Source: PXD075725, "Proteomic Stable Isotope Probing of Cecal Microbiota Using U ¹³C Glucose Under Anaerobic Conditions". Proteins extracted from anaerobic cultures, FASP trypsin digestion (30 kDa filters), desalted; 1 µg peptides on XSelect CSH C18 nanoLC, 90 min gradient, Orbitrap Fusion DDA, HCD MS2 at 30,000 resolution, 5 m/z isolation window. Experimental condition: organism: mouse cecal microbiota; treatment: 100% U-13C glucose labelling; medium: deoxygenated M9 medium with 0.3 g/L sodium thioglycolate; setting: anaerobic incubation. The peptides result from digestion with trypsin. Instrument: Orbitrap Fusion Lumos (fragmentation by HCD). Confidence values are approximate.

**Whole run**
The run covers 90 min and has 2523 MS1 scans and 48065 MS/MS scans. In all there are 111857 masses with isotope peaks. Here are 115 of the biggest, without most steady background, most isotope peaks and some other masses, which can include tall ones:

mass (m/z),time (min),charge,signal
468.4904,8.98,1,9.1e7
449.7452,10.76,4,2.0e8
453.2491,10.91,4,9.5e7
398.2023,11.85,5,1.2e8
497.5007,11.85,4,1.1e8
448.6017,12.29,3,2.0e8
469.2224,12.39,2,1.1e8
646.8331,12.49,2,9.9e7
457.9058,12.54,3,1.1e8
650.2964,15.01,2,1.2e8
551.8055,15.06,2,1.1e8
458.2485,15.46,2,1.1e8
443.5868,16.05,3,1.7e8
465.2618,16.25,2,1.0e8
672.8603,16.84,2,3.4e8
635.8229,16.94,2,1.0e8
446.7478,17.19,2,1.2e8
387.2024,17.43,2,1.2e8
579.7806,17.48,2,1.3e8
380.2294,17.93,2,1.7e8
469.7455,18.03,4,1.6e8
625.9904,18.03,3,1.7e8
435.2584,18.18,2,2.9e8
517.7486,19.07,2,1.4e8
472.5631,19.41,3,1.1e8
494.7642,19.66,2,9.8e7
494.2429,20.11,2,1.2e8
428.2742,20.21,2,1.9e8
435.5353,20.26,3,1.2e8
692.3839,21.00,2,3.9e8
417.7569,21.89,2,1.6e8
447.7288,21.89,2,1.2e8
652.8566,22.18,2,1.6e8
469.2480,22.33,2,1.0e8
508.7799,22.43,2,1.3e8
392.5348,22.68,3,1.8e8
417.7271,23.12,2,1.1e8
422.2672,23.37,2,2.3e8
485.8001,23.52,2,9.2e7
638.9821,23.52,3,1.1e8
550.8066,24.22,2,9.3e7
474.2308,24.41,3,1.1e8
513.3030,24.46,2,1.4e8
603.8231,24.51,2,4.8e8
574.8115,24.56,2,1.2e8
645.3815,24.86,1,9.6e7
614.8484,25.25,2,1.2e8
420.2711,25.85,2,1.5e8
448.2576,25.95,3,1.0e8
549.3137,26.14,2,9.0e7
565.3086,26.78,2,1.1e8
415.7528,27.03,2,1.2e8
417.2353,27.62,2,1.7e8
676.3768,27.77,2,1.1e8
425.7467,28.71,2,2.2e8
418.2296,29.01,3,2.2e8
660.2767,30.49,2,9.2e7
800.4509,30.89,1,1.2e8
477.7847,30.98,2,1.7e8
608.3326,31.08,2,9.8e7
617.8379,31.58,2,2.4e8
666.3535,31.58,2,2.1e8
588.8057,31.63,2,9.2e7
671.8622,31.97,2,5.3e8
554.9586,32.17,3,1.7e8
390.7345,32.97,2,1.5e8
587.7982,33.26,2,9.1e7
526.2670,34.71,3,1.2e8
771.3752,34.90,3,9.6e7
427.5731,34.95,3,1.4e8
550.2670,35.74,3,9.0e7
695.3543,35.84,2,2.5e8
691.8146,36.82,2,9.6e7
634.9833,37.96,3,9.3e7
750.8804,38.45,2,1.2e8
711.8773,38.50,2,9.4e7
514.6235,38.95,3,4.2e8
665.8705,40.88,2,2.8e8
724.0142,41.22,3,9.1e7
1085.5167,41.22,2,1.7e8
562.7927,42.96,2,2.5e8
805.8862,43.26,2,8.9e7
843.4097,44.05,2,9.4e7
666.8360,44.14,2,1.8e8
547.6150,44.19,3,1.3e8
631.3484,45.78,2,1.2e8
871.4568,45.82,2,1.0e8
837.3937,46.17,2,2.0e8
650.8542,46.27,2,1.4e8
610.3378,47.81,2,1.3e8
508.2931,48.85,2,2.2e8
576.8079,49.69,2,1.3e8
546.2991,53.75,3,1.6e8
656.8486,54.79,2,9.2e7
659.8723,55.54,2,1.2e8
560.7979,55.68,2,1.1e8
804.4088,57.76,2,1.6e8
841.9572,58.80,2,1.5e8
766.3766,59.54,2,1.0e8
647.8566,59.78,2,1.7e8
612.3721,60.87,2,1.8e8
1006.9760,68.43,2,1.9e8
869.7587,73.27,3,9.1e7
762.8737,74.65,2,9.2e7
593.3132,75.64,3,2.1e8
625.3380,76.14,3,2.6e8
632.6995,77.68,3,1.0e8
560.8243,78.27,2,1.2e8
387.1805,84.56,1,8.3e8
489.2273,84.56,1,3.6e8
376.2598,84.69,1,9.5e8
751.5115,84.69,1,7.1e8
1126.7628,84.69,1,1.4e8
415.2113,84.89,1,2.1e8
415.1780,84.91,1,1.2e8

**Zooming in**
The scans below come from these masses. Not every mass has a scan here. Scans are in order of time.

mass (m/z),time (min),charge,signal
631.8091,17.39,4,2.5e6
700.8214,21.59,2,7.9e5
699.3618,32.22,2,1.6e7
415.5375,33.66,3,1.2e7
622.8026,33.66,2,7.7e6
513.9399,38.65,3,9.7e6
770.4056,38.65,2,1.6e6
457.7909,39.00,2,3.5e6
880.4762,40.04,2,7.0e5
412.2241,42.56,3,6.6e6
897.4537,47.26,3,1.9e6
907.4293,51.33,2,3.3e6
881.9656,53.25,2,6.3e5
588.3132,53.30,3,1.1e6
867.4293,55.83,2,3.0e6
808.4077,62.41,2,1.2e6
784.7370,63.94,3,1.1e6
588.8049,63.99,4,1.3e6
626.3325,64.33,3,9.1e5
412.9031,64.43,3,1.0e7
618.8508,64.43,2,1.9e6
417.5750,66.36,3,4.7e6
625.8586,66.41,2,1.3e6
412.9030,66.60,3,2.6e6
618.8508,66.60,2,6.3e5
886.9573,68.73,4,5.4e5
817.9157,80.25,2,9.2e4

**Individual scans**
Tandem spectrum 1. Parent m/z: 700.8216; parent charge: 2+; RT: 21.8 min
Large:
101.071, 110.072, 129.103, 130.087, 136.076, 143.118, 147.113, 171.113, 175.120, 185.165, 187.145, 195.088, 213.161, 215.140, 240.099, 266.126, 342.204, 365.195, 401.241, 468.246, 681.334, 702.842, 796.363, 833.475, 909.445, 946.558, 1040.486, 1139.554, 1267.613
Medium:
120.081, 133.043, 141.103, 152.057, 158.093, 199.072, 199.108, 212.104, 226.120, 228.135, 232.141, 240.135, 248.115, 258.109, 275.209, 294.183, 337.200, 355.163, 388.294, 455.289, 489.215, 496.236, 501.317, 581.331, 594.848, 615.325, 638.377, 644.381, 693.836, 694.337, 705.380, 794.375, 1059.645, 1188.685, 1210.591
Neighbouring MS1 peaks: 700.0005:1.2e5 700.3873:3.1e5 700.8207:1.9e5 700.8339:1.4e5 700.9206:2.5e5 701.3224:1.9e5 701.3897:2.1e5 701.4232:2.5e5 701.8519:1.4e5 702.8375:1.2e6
Possible peptides:
1) QEYSVSMAGATEK, 35%
What each peak is: 101.07 = a1 | 129.10 = y1-H2O | 130.09 = y1-NH3 | 136.08 = imm(Y) | 147.11 = y1 | 240.10 = b2-H2O | 258.11 = b2 | 794.38 = y8
Likely co-fragmented peptide: LVEILKSDDIKK, 2+, precursor 700.92. Ions: 213.16 = b2 | 275.21 = y2 | 342.20 = b3 | 388.29 = y3 | 455.29 = b4 | 705.38 = y6 | 833.48 = y7 | 946.56 = y8 | 1059.65 = y9 | 1188.69 = y10

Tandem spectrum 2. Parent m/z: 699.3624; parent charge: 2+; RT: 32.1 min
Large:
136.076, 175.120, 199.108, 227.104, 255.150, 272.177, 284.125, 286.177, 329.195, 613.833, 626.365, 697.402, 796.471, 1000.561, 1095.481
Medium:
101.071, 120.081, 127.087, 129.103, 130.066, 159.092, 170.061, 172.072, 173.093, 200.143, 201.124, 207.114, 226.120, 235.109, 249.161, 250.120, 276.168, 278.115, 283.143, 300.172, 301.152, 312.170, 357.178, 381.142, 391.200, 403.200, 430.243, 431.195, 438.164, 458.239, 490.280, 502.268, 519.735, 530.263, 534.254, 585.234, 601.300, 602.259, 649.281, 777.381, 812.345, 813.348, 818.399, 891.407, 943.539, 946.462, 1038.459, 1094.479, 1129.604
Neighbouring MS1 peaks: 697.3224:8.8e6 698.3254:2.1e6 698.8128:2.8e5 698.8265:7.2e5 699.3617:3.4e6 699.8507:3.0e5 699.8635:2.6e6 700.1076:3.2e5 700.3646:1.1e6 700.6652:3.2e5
Possible peptides:
1) GNPEGFVAPVTPGR, 99%
What each peak is: 120.08 = imm(F) | 172.07 = b2 | 175.12 = y1 | 199.11 = int(TP) | 201.12 = int(VT) | 227.10 = int(PE) | 284.13 = int(PEG) | 312.17 = y3-NH3 | 329.20 = y3 | 381.14 = b4-NH3 | 430.24 = y4 | 431.20 = int(PEGF) | 438.16 = b5-NH3 | 530.26 = int(PEGFV) | 585.23 = b6-NH3 | 601.30 = int(PEGFVA) | 602.26 = b6 | 613.83 = y12++ | 626.37 = y6 | 697.40 = y7 | 796.47 = y8 | 943.54 = y9 | 1000.56 = y10 | 1129.60 = y11

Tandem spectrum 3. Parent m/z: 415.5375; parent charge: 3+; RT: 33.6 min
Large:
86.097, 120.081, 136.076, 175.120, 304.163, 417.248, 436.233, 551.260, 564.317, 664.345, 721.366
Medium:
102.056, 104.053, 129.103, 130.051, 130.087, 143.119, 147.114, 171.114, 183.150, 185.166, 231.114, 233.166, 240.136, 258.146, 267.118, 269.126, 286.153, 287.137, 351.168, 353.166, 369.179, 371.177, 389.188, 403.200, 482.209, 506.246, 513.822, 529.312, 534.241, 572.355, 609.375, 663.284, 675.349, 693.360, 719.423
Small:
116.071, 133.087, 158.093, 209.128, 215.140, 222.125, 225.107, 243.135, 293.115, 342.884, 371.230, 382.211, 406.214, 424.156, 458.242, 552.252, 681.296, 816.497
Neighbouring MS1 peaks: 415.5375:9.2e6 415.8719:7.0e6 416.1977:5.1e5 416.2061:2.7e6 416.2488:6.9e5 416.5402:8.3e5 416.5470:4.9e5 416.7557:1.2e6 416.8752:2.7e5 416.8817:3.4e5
Possible peptides:
1) EKMYEFLER, 99%
What each peak is: 86.10 = imm(L/I) | 102.06 = a1 | 104.05 = imm(M) | 120.08 = imm(F) | 136.08 = imm(Y) | 158.09 = y1-NH3 | 175.12 = y1 | 209.13 = y3++ | 215.14 = int(LE-CO) | 240.14 = b2-H2O | 243.14 = int(LE) | 258.15 = b2 | 286.15 = y2-H2O | 287.14 = y2-NH3 | 293.12 = int(YE) | 304.16 = y2 | 371.18 = b3-H2O | 389.19 = b3 | 417.25 = y3 | 424.16 = int(MYE) | 534.24 = b4-H2O | 552.25 = b4 | 564.32 = y4 | 663.28 = b5-H2O | 675.35 = y5-H2O | 681.30 = b5 | 693.36 = y5

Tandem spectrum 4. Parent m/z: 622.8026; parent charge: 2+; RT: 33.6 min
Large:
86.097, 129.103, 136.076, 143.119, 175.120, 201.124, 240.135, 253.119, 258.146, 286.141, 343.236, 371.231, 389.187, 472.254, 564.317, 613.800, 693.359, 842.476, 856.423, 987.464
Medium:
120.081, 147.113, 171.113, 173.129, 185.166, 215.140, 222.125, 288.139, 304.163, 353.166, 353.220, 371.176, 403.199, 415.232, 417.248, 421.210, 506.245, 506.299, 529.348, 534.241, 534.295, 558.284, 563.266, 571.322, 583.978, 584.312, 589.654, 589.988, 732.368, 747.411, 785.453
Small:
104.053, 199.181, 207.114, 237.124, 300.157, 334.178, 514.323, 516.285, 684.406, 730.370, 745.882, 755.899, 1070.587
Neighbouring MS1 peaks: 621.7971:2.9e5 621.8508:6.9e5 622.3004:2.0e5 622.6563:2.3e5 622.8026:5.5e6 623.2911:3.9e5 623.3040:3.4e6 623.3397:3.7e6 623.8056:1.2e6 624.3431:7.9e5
Same neutral mass as scan 3, in a different charge state and at about the same time. The peaks in common include scan 3's b2, b3, y1, y2, y3, y4 and y5.
Possible peptides:
1) EKMYEFLER, 99%
What each peak is: 86.10 = imm(L/I) | 104.05 = imm(M) | 120.08 = imm(F) | 136.08 = imm(Y) | 175.12 = y1 | 240.14 = b2-H2O | 258.15 = b2 | 304.16 = y2 | 371.18 = b3-H2O | 389.19 = b3 | 417.25 = y3 | 534.24 = b4-H2O | 558.28 = y8++ | 564.32 = y4 | 613.80 = parent-H2O++ | 693.36 = y5 | 856.42 = y6 | 987.46 = y7

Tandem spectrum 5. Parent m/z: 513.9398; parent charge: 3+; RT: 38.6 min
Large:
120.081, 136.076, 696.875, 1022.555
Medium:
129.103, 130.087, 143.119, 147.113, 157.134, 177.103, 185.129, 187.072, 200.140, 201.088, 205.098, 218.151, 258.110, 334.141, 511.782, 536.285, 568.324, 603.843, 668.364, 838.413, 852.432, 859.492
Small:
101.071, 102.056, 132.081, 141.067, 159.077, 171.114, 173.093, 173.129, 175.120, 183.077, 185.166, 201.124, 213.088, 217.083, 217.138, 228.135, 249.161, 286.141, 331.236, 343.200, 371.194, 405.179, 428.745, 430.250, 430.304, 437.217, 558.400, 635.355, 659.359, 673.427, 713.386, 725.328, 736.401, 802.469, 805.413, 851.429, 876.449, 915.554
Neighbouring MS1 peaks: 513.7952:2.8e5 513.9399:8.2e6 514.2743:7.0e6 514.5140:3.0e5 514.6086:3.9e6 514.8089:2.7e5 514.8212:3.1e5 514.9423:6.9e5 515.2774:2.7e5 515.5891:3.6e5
Possible peptides:
1) FGEAIYGEDKVLAK, 99%
What each peak is: 102.06 = imm(E) | 120.08 = imm(F) | 129.10 = y1-H2O | 130.09 = y1-NH3 | 136.08 = imm(Y) | 147.11 = y1 | 157.13 = int(AI-CO) | 159.08 = int(GE-CO) | 173.09 = int(EA-CO) | 177.10 = a2 | 183.08 = int(EA-H2O) | 185.13 = int(AI) | 187.07 = int(GE) | 200.14 = y2-H2O | 201.09 = int(EA) | 201.12 = y2-NH3 | 205.10 = b2 | 218.15 = y2 | 258.11 = int(GEA) | 331.24 = y3 | 334.14 = b3 | 343.20 = int(DKV) | 371.19 = int(GEAI) | 405.18 = b4 | 430.25 = y8++ | 430.30 = y4 | 511.78 = y9++ | 558.40 = y5 | 568.32 = y10++ | 603.84 = y11++ | 659.36 = y12-H2O++ | 668.36 = y12++ | 673.43 = y6 | 696.88 = y13++ | 802.47 = y7 | 859.49 = y8 | 1022.56 = y9

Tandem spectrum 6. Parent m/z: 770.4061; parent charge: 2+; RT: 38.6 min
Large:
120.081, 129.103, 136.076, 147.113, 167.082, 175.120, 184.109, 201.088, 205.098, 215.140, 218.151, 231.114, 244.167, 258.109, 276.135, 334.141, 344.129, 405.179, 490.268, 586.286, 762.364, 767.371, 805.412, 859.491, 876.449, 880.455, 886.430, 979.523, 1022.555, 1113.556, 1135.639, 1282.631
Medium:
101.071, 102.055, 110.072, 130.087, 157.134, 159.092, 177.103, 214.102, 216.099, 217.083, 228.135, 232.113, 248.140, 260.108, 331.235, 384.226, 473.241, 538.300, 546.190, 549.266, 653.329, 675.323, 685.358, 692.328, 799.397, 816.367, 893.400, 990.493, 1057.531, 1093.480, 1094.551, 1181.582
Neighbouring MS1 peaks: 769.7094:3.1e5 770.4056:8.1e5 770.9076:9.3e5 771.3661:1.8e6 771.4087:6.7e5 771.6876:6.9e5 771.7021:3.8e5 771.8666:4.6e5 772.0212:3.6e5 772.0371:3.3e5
Same neutral mass as scan 5, in a different charge state and at about the same time. The peaks in common include that scan's b2, b3, b4, y1, y2, y3, y8 and y9.
Possible peptides:
1) FGEAIYGEDKVLAK, 99%
What each peak is: 102.06 = imm(E) | 120.08 = imm(F) | 129.10 = y1-H2O | 130.09 = y1-NH3 | 136.08 = imm(Y) | 147.11 = y1 | 177.10 = a2 | 205.10 = b2 | 218.15 = y2 | 258.11 = int(GEA) | 331.24 = y3 | 334.14 = b3 | 405.18 = b4 | 653.33 = b12-NH3++ | 859.49 = y8 | 1022.56 = y9 | 1093.48 = b10-NH3 | 1135.64 = y10
Likely co-fragmented peptide: QMTSDVINDTVYR, 2+, precursor 771.37. Ions: 175.12 = y1 | 260.11 = b2 | 538.30 = y4 | 767.37 = y6 | 880.46 = y7 | 979.52 = y8 | 1094.55 = y9 | 1181.58 = y10 | 1282.63 = y11

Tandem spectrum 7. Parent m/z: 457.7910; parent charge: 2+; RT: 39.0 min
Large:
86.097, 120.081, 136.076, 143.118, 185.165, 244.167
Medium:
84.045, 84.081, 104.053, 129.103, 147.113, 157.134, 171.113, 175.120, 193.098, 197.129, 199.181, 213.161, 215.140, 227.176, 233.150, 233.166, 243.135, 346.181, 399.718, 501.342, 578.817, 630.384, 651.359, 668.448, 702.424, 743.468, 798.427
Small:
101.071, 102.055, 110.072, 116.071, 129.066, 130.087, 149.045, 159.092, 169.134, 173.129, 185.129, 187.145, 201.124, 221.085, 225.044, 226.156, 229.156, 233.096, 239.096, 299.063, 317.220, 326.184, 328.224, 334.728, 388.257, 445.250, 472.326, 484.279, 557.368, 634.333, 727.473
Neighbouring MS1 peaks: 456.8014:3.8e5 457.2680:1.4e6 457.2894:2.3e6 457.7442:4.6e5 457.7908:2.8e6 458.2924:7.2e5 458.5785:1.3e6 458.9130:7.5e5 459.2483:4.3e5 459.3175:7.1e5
Possible peptides:
1) IVTMLIPK, 75%
2) AVLELAGLK isolated at M+1, 5%
What each peak is (best match): 84.08 = imm(K-NH3) | 86.10 = imm(L/I) | 104.05 = imm(M) | 129.10 = y1-H2O | 130.09 = y1-NH3 | 147.11 = y1 | 185.17 = a2 | 213.16 = b2 | 226.16 = y2-H2O | 244.17 = y2 | 346.18 = int(TML) | 445.25 = b4 | 702.42 = y6

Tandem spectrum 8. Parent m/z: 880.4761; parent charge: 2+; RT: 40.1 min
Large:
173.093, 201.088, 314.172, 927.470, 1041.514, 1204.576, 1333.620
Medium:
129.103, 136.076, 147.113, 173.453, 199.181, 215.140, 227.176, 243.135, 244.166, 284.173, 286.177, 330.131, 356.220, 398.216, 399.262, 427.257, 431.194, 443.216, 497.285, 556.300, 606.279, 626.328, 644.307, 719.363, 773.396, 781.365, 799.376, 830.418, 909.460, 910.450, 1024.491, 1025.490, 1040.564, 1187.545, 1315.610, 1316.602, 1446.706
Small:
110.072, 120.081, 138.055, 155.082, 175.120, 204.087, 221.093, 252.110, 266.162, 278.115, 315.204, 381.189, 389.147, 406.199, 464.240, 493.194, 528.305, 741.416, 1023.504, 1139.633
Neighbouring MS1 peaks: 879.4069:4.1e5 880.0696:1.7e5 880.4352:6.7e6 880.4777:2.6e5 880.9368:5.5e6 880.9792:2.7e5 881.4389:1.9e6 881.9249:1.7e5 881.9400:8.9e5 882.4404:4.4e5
Possible peptides:
1) YLDTKVEGLPETVAPK, 90%
What each peak is: 129.10 = y1-H2O | 136.08 = imm(Y) | 147.11 = y1 | 244.17 = y2 | 315.20 = y3 | 741.42 = y7 | 1040.56 = y10 | 1139.63 = y11
Likely co-fragmented peptide: AEIIEYNPGFEVNHK, 2+, precursor 880.44. Ions: 201.09 = b2 | 284.17 = y2 | 314.17 = b3 | 398.22 = y3 | 427.26 = b4 | 497.29 = y4 | 556.30 = b5 | 626.33 = y5 | 719.36 = b6 | 773.40 = y6 | 830.42 = y7 | 927.47 = y8 | 1041.51 = y9 | 1204.58 = y10 | 1333.62 = y11 | 1446.71 = y12

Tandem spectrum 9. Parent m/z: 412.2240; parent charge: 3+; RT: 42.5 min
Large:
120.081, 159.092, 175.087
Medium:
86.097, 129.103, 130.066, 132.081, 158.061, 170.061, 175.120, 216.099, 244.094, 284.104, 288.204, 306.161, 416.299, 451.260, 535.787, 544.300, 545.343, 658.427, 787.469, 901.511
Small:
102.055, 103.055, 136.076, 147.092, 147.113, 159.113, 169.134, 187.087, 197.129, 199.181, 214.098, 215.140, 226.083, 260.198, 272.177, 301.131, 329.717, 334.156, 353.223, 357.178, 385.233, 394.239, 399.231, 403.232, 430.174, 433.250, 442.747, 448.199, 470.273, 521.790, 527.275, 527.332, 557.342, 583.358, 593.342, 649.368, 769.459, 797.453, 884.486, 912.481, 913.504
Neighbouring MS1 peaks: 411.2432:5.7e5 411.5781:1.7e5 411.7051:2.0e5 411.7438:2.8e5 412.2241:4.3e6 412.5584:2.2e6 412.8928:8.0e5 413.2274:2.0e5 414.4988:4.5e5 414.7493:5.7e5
Possible peptides:
1) FWNEIEKLR, 99%
What each peak is: 86.10 = imm(L/I) | 102.06 = imm(E) | 120.08 = imm(F) | 159.09 = imm(W) | 175.12 = y1 | 216.10 = int(NE-CO) | 226.08 = int(NE-H2O) | 244.09 = int(NE) | 288.20 = y2 | 301.13 = int(WN) | 306.16 = a2 | 329.72 = y5++ | 334.16 = b2 | 357.18 = int(NEI) | 385.23 = y6-H2O++ | 394.24 = y6++ | 416.30 = y3 | 430.17 = int(WNE) | 442.75 = y7-NH3++ | 448.20 = b3 | 451.26 = y7++ | 527.33 = y4-H2O | 535.79 = y8-NH3++ | 544.30 = y8++ | 545.34 = y4 | 658.43 = y5 | 769.46 = y6-H2O | 787.47 = y6 | 884.49 = y7-NH3 | 901.51 = y7

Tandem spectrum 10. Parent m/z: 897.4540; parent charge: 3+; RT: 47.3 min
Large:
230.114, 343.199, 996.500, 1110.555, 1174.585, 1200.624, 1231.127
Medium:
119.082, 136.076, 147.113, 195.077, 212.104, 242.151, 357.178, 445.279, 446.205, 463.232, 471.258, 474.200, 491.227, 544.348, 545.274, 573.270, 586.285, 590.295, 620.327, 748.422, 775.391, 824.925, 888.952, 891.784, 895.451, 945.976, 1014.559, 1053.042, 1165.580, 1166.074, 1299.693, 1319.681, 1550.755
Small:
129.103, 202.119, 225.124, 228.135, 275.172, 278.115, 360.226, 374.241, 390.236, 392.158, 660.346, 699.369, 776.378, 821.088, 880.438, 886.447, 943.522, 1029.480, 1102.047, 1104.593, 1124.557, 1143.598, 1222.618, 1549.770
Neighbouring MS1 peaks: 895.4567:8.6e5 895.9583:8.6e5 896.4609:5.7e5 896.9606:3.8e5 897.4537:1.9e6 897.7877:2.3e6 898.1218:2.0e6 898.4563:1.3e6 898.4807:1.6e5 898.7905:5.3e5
Possible peptides:
1) TQIQDLTNQVTESQEQVKTETAAK, 99%
What each peak is: 129.10 = y1-H2O | 147.11 = y1 | 202.12 = a2 | 212.10 = b2-H2O | 228.14 = int(QV) | 230.11 = b2 | 242.15 = int(QI) | 343.20 = b3 | 357.18 = int(IQD) | 390.24 = y4 | 471.26 = b4 | 586.29 = b5 | 620.33 = y6 | 660.35 = y12++ | 699.37 = b6 | 748.42 = y7 | 775.39 = y14++ | 821.09 = y22+++ | 824.93 = y15++ | 880.44 = y16-NH3++ | 888.95 = y16++ | 891.78 = parent-NH3+++ | 945.98 = y17++ | 996.50 = y18++ | 1053.04 = y19++ | 1102.05 = y20-NH3++ | 1104.59 = y10 | 1110.56 = y20++ | 1124.56 = b10-NH3 | 1165.58 = y21-H2O++ | 1166.07 = y21-NH3++ | 1174.59 = y21++ | 1222.62 = y22-NH3++ | 1231.13 = y22++ | 1319.68 = y12 | 1549.77 = y14

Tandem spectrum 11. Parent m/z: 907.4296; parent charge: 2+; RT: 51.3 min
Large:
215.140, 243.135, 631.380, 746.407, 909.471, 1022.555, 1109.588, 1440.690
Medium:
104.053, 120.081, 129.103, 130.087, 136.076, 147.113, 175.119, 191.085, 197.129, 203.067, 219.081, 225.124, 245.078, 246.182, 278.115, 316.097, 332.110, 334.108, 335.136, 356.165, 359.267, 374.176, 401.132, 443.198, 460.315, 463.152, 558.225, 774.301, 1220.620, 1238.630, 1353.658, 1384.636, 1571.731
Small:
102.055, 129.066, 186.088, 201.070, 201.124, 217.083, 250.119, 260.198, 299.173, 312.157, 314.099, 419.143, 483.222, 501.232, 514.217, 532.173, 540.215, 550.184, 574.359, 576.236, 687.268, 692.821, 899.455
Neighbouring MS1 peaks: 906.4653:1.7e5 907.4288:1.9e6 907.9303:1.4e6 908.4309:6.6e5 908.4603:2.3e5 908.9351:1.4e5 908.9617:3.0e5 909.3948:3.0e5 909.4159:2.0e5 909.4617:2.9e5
Possible peptides:
1) EIMSDESLYDGNTLVK, 99%
What each peak is: 102.06 = a1 | 104.05 = imm(M) | 129.10 = y1-H2O | 130.09 = y1-NH3 | 136.08 = imm(Y) | 147.11 = y1 | 191.09 = int(MS-CO) | 201.07 = int(MS-H2O) | 201.12 = int(SL) | 203.07 = int(SD) | 215.14 = a2 | 217.08 = int(ES) | 219.08 = int(MS) | 225.12 = b2-H2O | 243.14 = b2 | 245.08 = int(DE) | 246.18 = y2 | 314.10 = int(SDE-H2O) | 316.10 = int(MSD-H2O) | 332.11 = int(SDE) | 334.11 = int(MSD) | 356.17 = b3-H2O | 359.27 = y3 | 374.18 = b3 | 419.14 = int(SDES) | 443.20 = b4-H2O | 460.32 = y4 | 463.15 = int(MSDE) | 558.23 = b5-H2O | 574.36 = y5 | 576.24 = b5 | 631.38 = y6 | 687.27 = b6-H2O | 746.41 = y7 | 774.30 = b7-H2O | 909.47 = y8 | 1022.56 = y9 | 1109.59 = y10 | 1220.62 = y11-H2O | 1238.63 = y11 | 1353.66 = y12 | 1440.69 = y13 | 1571.73 = y14

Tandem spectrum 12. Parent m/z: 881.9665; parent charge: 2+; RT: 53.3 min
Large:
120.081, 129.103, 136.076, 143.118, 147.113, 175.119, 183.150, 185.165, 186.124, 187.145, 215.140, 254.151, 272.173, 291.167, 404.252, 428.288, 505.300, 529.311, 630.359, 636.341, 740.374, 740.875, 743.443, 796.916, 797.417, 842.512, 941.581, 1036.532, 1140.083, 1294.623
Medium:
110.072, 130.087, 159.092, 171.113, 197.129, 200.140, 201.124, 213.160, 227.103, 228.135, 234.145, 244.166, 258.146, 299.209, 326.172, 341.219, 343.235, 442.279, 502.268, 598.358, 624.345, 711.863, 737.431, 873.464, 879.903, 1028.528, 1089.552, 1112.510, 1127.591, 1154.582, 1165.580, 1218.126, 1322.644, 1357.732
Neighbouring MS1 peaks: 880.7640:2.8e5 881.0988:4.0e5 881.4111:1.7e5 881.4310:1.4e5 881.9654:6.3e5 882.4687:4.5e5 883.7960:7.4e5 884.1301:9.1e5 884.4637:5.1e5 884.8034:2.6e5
Possible peptides:
1) GILGKEESDVVMTLGSK, 99%
What each peak is: 129.10 = y1-H2O | 130.09 = y1-NH3 | 143.12 = a2 | 147.11 = y1 | 171.11 = b2 | 234.15 = y2 | 258.15 = int(LGS) | 291.17 = y3 | 299.21 = int(LGK) | 341.22 = b4 | 404.25 = y4 | 505.30 = y5 | 598.36 = b6 | 636.34 = y6 | 711.86 = y13++ | 740.37 = y14++ | 740.88 = y14++ M+1 | 796.92 = y15++ | 797.42 = y15++ M+1 | 873.46 = parent-NH3++ | 1028.53 = b10 | 1036.53 = y10 | 1127.59 = b11 | 1165.58 = y11 | 1294.62 = y12

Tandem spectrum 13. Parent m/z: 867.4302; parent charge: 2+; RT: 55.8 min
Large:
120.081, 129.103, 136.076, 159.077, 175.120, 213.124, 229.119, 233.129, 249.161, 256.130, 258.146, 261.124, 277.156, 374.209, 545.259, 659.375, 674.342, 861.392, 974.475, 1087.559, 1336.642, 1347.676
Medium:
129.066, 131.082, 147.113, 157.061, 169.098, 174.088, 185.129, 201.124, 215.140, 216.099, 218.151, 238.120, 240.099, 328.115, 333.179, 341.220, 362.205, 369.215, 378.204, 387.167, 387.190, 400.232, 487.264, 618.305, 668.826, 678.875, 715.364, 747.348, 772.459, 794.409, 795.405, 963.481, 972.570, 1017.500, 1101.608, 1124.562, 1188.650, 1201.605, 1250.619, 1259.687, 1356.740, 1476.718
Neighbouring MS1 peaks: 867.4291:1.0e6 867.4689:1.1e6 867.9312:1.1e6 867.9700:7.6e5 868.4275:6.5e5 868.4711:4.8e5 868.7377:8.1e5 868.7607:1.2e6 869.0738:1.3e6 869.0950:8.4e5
Possible peptides:
1) SAVEPYILNEMSGPAR, 99%
What each peak is: 131.08 = a2 | 136.08 = imm(Y) | 159.08 = b2 | 169.10 = int(PA) | 175.12 = y1 | 201.12 = int(VE-CO) | 229.12 = int(VE) | 233.13 = int(PY-CO) | 258.15 = b3 | 261.12 = int(PY) | 341.22 = int(ILN) | 374.21 = int(PYI) | 387.19 = b4 | 400.23 = y4 | 487.26 = y5 | 618.31 = y6 | 674.34 = y12++ | 747.35 = y7 | 861.39 = y8 | 974.48 = y9 | 1087.56 = y10 | 1250.62 = y11 | 1347.68 = y12 | 1476.72 = y13
Likely co-fragmented peptide: YITPASESILPSITNK, 2+, precursor 867.47. Ions: 147.11 = y1 | 277.16 = b2 | 362.21 = y3 | 378.20 = b3 | 659.38 = y6 | 772.46 = y7 | 972.57 = y9 | 1188.65 = y11 | 1259.69 = y12 | 1356.74 = y13

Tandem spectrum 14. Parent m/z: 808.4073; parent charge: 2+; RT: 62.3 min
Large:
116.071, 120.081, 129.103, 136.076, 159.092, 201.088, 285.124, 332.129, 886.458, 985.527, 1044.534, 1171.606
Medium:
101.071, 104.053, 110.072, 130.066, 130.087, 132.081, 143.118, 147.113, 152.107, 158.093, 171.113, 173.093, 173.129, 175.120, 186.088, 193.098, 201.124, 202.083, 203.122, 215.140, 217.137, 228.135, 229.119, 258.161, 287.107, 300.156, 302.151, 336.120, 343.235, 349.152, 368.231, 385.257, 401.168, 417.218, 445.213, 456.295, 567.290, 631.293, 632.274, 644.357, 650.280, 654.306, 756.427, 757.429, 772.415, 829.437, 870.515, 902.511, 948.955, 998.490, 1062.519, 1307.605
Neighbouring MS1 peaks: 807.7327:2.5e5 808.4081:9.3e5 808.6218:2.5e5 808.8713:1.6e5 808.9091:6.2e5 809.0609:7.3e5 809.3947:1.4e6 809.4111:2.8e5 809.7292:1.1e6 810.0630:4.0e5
Possible peptides:
1) AEMIWVGGGAGMAPLR, 99%
What each peak is: 104.05 = imm(M) | 158.09 = y1-NH3 | 159.09 = imm(W) | 173.09 = a2 | 175.12 = y1 | 186.09 = int(GGA) | 201.09 = b2 | 332.13 = b3 | 368.23 = y3-NH3 | 385.26 = y3 | 417.22 = a4 | 445.21 = b4 | 456.30 = y4 | 631.29 = b5 | 644.36 = y6 | 772.42 = y8 | 829.44 = y9 | 886.46 = y10 | 985.53 = y11 | 1171.61 = y12

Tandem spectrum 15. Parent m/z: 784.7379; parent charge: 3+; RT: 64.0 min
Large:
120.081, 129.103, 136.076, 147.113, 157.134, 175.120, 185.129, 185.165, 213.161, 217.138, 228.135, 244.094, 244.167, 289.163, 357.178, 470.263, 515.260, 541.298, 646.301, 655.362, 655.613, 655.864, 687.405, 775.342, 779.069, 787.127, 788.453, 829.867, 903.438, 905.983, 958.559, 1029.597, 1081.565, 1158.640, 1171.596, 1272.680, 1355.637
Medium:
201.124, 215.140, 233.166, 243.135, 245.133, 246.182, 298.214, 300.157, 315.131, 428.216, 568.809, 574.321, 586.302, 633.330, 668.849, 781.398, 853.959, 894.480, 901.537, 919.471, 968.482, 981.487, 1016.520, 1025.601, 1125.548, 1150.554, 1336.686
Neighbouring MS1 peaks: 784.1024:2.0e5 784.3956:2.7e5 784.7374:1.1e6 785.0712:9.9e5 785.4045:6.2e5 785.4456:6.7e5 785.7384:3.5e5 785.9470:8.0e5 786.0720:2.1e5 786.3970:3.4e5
Possible peptides:
1) RPQEAQALLEEAIKEMPENR, 98%
What each peak is: 175.12 = y1 | 289.16 = y2 | 515.26 = y4 | 568.81 = b10++ | 633.33 = b11++ | 646.30 = y5 | 668.85 = b12++ | 775.34 = y6 | 779.07 = parent-NH3+++ | 781.40 = b7 | 853.96 = b15++ | 894.48 = b8 | 903.44 = y7 | 1016.52 = y8 | 1336.69 = b12
Likely co-fragmented peptide: AILNEAGLTLDNVVK, 2+, precursor 785.45. Ions: 147.11 = y1 | 185.13 = b2 | 246.18 = y2 | 298.21 = b3 | 541.30 = b5 | 574.32 = y5 | 687.41 = y6 | 788.45 = y7 | 901.54 = y8 | 958.56 = y9 | 1029.60 = y10 | 1158.64 = y11 | 1272.68 = y12

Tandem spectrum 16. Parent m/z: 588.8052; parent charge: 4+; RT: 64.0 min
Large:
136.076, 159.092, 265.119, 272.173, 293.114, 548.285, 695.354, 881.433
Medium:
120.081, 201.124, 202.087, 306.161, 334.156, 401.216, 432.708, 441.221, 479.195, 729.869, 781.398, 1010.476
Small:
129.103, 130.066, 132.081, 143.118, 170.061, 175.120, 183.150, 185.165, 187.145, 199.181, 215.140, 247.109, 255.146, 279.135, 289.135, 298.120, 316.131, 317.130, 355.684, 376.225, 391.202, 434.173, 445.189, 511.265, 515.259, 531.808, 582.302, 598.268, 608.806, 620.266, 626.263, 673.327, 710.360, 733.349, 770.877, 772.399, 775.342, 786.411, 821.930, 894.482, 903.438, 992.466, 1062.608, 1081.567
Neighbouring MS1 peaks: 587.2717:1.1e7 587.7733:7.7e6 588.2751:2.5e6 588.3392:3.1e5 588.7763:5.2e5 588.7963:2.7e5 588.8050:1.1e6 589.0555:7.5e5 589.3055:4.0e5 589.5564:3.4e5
The same neutral mass as scan 15, in a different charge state and at about the same time. Shared peaks include that scan's b7, b8, y1, y4, y6 and y7.
Possible peptides:
1) RPQEAQALLEEAIKEMPENR, 90%
What each peak is: 175.12 = y1 | 355.68 = b6++ | 391.20 = b7++ | 511.27 = b4 | 515.26 = y4 | 548.29 = y14+++ | 582.30 = b5 | 608.81 = y10++ | 673.33 = y11++ | 710.36 = b6 | 729.87 = y12++ | 775.34 = y6 | 781.40 = b7 | 786.41 = y13++ | 821.93 = y14++ | 894.48 = b8 | 903.44 = y7
Likely co-fragmented peptide: YEWFFEPR, 2+, precursor 587.27. Ions: 272.17 = y2 | 293.11 = b2 | 401.22 = y3 | 479.20 = b3 | 626.26 = b4 | 695.35 = y5 | 881.43 = y6 | 1010.48 = y7

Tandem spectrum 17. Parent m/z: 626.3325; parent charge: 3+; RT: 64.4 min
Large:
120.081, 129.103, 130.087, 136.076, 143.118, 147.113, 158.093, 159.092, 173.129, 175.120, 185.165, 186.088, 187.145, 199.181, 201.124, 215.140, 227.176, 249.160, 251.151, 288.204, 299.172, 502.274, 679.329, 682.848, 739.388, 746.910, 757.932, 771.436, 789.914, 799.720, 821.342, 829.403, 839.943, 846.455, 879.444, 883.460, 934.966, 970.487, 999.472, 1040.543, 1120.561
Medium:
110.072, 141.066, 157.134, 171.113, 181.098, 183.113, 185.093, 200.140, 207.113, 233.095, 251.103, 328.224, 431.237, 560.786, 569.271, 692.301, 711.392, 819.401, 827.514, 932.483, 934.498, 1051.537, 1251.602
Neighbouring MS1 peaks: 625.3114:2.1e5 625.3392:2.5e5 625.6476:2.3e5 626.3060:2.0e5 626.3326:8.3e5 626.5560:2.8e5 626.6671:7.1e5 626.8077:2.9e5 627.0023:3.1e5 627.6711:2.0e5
Possible peptides:
1) NAITLLMGEYPEKEIR, 99%
What each peak is: 136.08 = imm(Y) | 158.09 = a2 | 175.12 = y1 | 186.09 = b2 | 288.20 = y2 | 299.17 = b3 | 328.22 = int(ITL) | 560.79 = y9++ | 682.85 = y11++ | 739.39 = y12++ | 771.44 = y6 | 789.91 = y13++ | 846.46 = y14++ | 934.50 = y7 | 1120.56 = y9 | 1251.60 = y10

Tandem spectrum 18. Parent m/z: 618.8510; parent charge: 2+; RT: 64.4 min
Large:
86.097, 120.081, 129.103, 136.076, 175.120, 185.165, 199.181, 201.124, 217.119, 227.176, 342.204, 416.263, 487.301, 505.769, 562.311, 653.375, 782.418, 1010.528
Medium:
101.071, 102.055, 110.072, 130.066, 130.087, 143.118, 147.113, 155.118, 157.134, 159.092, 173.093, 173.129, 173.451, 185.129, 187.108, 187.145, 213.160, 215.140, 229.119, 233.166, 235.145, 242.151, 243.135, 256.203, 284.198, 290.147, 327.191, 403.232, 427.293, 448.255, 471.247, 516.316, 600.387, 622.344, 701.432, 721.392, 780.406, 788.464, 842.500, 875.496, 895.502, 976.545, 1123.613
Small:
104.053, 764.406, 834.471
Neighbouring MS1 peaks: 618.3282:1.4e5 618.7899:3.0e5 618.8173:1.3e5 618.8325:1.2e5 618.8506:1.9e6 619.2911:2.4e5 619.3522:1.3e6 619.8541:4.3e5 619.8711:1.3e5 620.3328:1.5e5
Possible peptides:
1) ILDIEHLLDR, 99%
What each peak is: 86.10 = imm(L/I) | 102.06 = imm(E) | 110.07 = imm(H) | 175.12 = y1 | 199.18 = a2 | 201.12 = int(LD-CO) | 215.14 = int(IE-CO) | 227.18 = b2 | 229.12 = int(LD) | 243.14 = int(IE) | 290.15 = y2 | 327.19 = y5++ | 342.20 = b3 | 403.23 = y3 | 448.26 = y7++ | 471.25 = int(LDIE) | 505.77 = y8++ | 516.32 = y4 | 562.31 = y9++ | 653.38 = y5 | 721.39 = b6 | 764.41 = y6-H2O | 782.42 = y6 | 834.47 = b7 | 895.50 = y7 | 1010.53 = y8 | 1123.61 = y9

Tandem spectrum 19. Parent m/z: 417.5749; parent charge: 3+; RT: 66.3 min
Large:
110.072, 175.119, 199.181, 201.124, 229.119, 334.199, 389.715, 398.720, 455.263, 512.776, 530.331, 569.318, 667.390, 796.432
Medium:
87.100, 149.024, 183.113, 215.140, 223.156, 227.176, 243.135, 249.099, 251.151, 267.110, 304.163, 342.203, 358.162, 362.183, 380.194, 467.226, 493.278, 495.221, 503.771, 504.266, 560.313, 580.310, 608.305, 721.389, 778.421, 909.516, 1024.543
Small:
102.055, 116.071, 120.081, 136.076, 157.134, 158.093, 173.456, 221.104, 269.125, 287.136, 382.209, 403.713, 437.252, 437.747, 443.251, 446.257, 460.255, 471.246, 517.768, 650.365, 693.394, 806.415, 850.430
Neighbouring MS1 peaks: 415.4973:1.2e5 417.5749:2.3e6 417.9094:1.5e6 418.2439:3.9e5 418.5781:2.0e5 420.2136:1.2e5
Possible peptides: unassigned

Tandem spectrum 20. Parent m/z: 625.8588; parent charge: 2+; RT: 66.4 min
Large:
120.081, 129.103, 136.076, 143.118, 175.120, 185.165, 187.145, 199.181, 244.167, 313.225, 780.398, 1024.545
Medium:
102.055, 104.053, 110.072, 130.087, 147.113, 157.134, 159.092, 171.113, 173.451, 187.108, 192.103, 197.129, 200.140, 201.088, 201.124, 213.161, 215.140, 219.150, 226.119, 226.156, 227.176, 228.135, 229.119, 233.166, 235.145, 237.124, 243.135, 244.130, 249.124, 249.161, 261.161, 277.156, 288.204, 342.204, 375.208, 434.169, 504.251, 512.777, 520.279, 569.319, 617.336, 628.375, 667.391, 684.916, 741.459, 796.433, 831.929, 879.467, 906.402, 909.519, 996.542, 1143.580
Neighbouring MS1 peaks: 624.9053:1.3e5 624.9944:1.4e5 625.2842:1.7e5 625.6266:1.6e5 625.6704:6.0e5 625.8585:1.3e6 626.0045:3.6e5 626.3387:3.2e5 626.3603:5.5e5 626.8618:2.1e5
Possible peptides: no peptide assigned

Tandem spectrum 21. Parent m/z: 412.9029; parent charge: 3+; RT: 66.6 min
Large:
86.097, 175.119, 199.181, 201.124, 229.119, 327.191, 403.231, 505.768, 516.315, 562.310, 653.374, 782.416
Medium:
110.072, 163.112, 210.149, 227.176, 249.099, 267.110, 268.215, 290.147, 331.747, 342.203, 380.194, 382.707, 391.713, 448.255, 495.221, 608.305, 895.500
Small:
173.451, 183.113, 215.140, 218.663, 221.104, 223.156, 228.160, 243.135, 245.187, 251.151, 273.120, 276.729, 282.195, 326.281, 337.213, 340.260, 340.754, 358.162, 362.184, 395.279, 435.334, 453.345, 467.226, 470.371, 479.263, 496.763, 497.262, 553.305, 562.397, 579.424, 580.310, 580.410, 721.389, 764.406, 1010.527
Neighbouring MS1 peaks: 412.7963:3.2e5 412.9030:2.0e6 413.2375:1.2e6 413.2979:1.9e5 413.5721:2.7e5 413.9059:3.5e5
The same neutral mass as scan 18, in a different charge state, but 2 min later. Recurring here: scan 18's y5, y5++, y6, y7, y7++, y8, y8++ and y9++.
Possible peptides:
1) ILDIEHLLDR, 99%
What each peak is: 86.10 = imm(L/I) | 110.07 = imm(H) | 175.12 = y1 | 199.18 = a2 | 201.12 = int(LD-CO) | 215.14 = int(IE-CO) | 223.16 = int(HL-CO) | 227.18 = b2 | 229.12 = int(LD) | 243.14 = int(IE) | 249.10 = int(EH-H2O) | 251.15 = int(HL) | 267.11 = int(EH) | 273.12 = y2-NH3 | 290.15 = y2 | 327.19 = y5++ | 342.20 = b3 | 358.16 = int(DIE) | 362.18 = int(IEH-H2O) | 380.19 = int(IEH) | 382.71 = y6-H2O++ | 391.71 = y6++ | 403.23 = y3 | 448.26 = y7++ | 479.26 = int(HLLD) | 495.22 = int(DIEH) | 496.76 = y8-H2O++ | 505.77 = y8++ | 516.32 = y4 | 553.31 = y9-H2O++ | 562.31 = y9++ | 653.37 = y5 | 721.39 = b6 | 764.41 = y6-H2O | 782.42 = y6 | 895.50 = y7 | 1010.53 = y8

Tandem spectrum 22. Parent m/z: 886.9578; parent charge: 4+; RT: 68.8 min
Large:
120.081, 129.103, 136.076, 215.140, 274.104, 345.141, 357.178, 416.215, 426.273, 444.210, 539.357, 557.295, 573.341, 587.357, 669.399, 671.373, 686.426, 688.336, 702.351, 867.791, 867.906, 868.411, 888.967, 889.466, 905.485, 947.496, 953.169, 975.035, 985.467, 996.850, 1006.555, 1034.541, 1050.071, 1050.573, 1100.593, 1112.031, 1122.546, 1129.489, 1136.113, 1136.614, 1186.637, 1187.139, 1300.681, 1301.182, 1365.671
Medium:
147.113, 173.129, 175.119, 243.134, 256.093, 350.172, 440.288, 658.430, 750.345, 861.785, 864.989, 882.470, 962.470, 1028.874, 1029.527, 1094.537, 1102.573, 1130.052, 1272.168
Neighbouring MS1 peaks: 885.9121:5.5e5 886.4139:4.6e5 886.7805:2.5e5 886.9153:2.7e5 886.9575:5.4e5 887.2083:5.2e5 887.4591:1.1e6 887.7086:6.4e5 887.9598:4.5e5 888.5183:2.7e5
Possible peptides:
1) ASDAVLMGSIGGNTATSPWYQLEPSKRPEAGLLK, 90%
What each peak is: 129.10 = y1-H2O | 136.08 = imm(Y) | 147.11 = y1 | 256.09 = b3-H2O | 274.10 = b3 | 345.14 = b4 | 357.18 = int(ATSP) | 416.22 = a5 | 444.21 = b5 | 557.30 = b6 | 671.37 = y17+++ | 688.34 = b7 | 864.99 = y15++ | 953.17 = y27+++ | 996.85 = y28+++ | 1006.56 = y17++ | 1034.54 = y29+++ | 1050.07 = y18++ | 1050.57 = y18++ M+1 | 1100.59 = y19++ | 1136.11 = y20++ | 1136.61 = y20++ M+1 | 1186.64 = y21++ | 1187.14 = y21++ M+1 | 1272.17 = y23++ | 1300.68 = y24++ | 1301.18 = y24++ M+1

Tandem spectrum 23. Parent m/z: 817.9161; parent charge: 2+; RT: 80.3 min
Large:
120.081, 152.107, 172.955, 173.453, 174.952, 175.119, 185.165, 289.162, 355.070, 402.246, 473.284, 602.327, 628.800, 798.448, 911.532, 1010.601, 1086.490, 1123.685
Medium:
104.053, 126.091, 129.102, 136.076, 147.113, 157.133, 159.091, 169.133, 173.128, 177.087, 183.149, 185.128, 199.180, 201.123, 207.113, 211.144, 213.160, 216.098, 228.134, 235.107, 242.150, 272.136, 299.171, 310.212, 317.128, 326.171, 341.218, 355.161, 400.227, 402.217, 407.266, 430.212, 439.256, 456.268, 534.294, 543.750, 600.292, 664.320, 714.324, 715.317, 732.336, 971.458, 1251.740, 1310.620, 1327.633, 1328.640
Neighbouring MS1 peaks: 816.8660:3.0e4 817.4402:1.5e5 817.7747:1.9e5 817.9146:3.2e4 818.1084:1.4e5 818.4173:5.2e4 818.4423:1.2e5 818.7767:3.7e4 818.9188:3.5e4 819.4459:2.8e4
Possible peptides: none found

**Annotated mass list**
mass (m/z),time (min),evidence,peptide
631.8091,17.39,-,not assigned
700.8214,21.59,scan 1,QEYSVSMAGATEK (only a guess)
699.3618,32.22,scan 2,GNPEGFVAPVTPGR
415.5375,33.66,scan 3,EKMYEFLER
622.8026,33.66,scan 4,EKMYEFLER
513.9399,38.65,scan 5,FGEAIYGEDKVLAK
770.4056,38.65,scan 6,FGEAIYGEDKVLAK
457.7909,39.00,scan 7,IVTMLIPK (uncertain)
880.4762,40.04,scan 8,YLDTKVEGLPETVAPK
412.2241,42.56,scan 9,FWNEIEKLR
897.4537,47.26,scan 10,TQIQDLTNQVTESQEQVKTETAAK
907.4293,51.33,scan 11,EIMSDESLYDGNTLVK
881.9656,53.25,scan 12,GILGKEESDVVMTLGSK
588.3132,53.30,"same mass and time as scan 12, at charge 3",GILGKEESDVVMTLGSK
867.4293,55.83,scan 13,SAVEPYILNEMSGPAR
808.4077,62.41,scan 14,AEMIWVGGGAGMAPLR
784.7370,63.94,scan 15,RPQEAQALLEEAIKEMPENR
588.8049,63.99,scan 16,RPQEAQALLEEAIKEMPENR
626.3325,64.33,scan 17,NAITLLMGEYPEKEIR
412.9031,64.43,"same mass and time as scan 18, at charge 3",ILDIEHLLDR
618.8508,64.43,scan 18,ILDIEHLLDR
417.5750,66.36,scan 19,not assigned
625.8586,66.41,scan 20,not assigned
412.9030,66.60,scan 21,ILDIEHLLDR
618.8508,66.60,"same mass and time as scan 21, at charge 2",ILDIEHLLDR
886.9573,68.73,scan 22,ASDAVLMGSIGGNTATSPWYQLEPSKRPEAGLLK
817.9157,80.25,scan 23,not assigned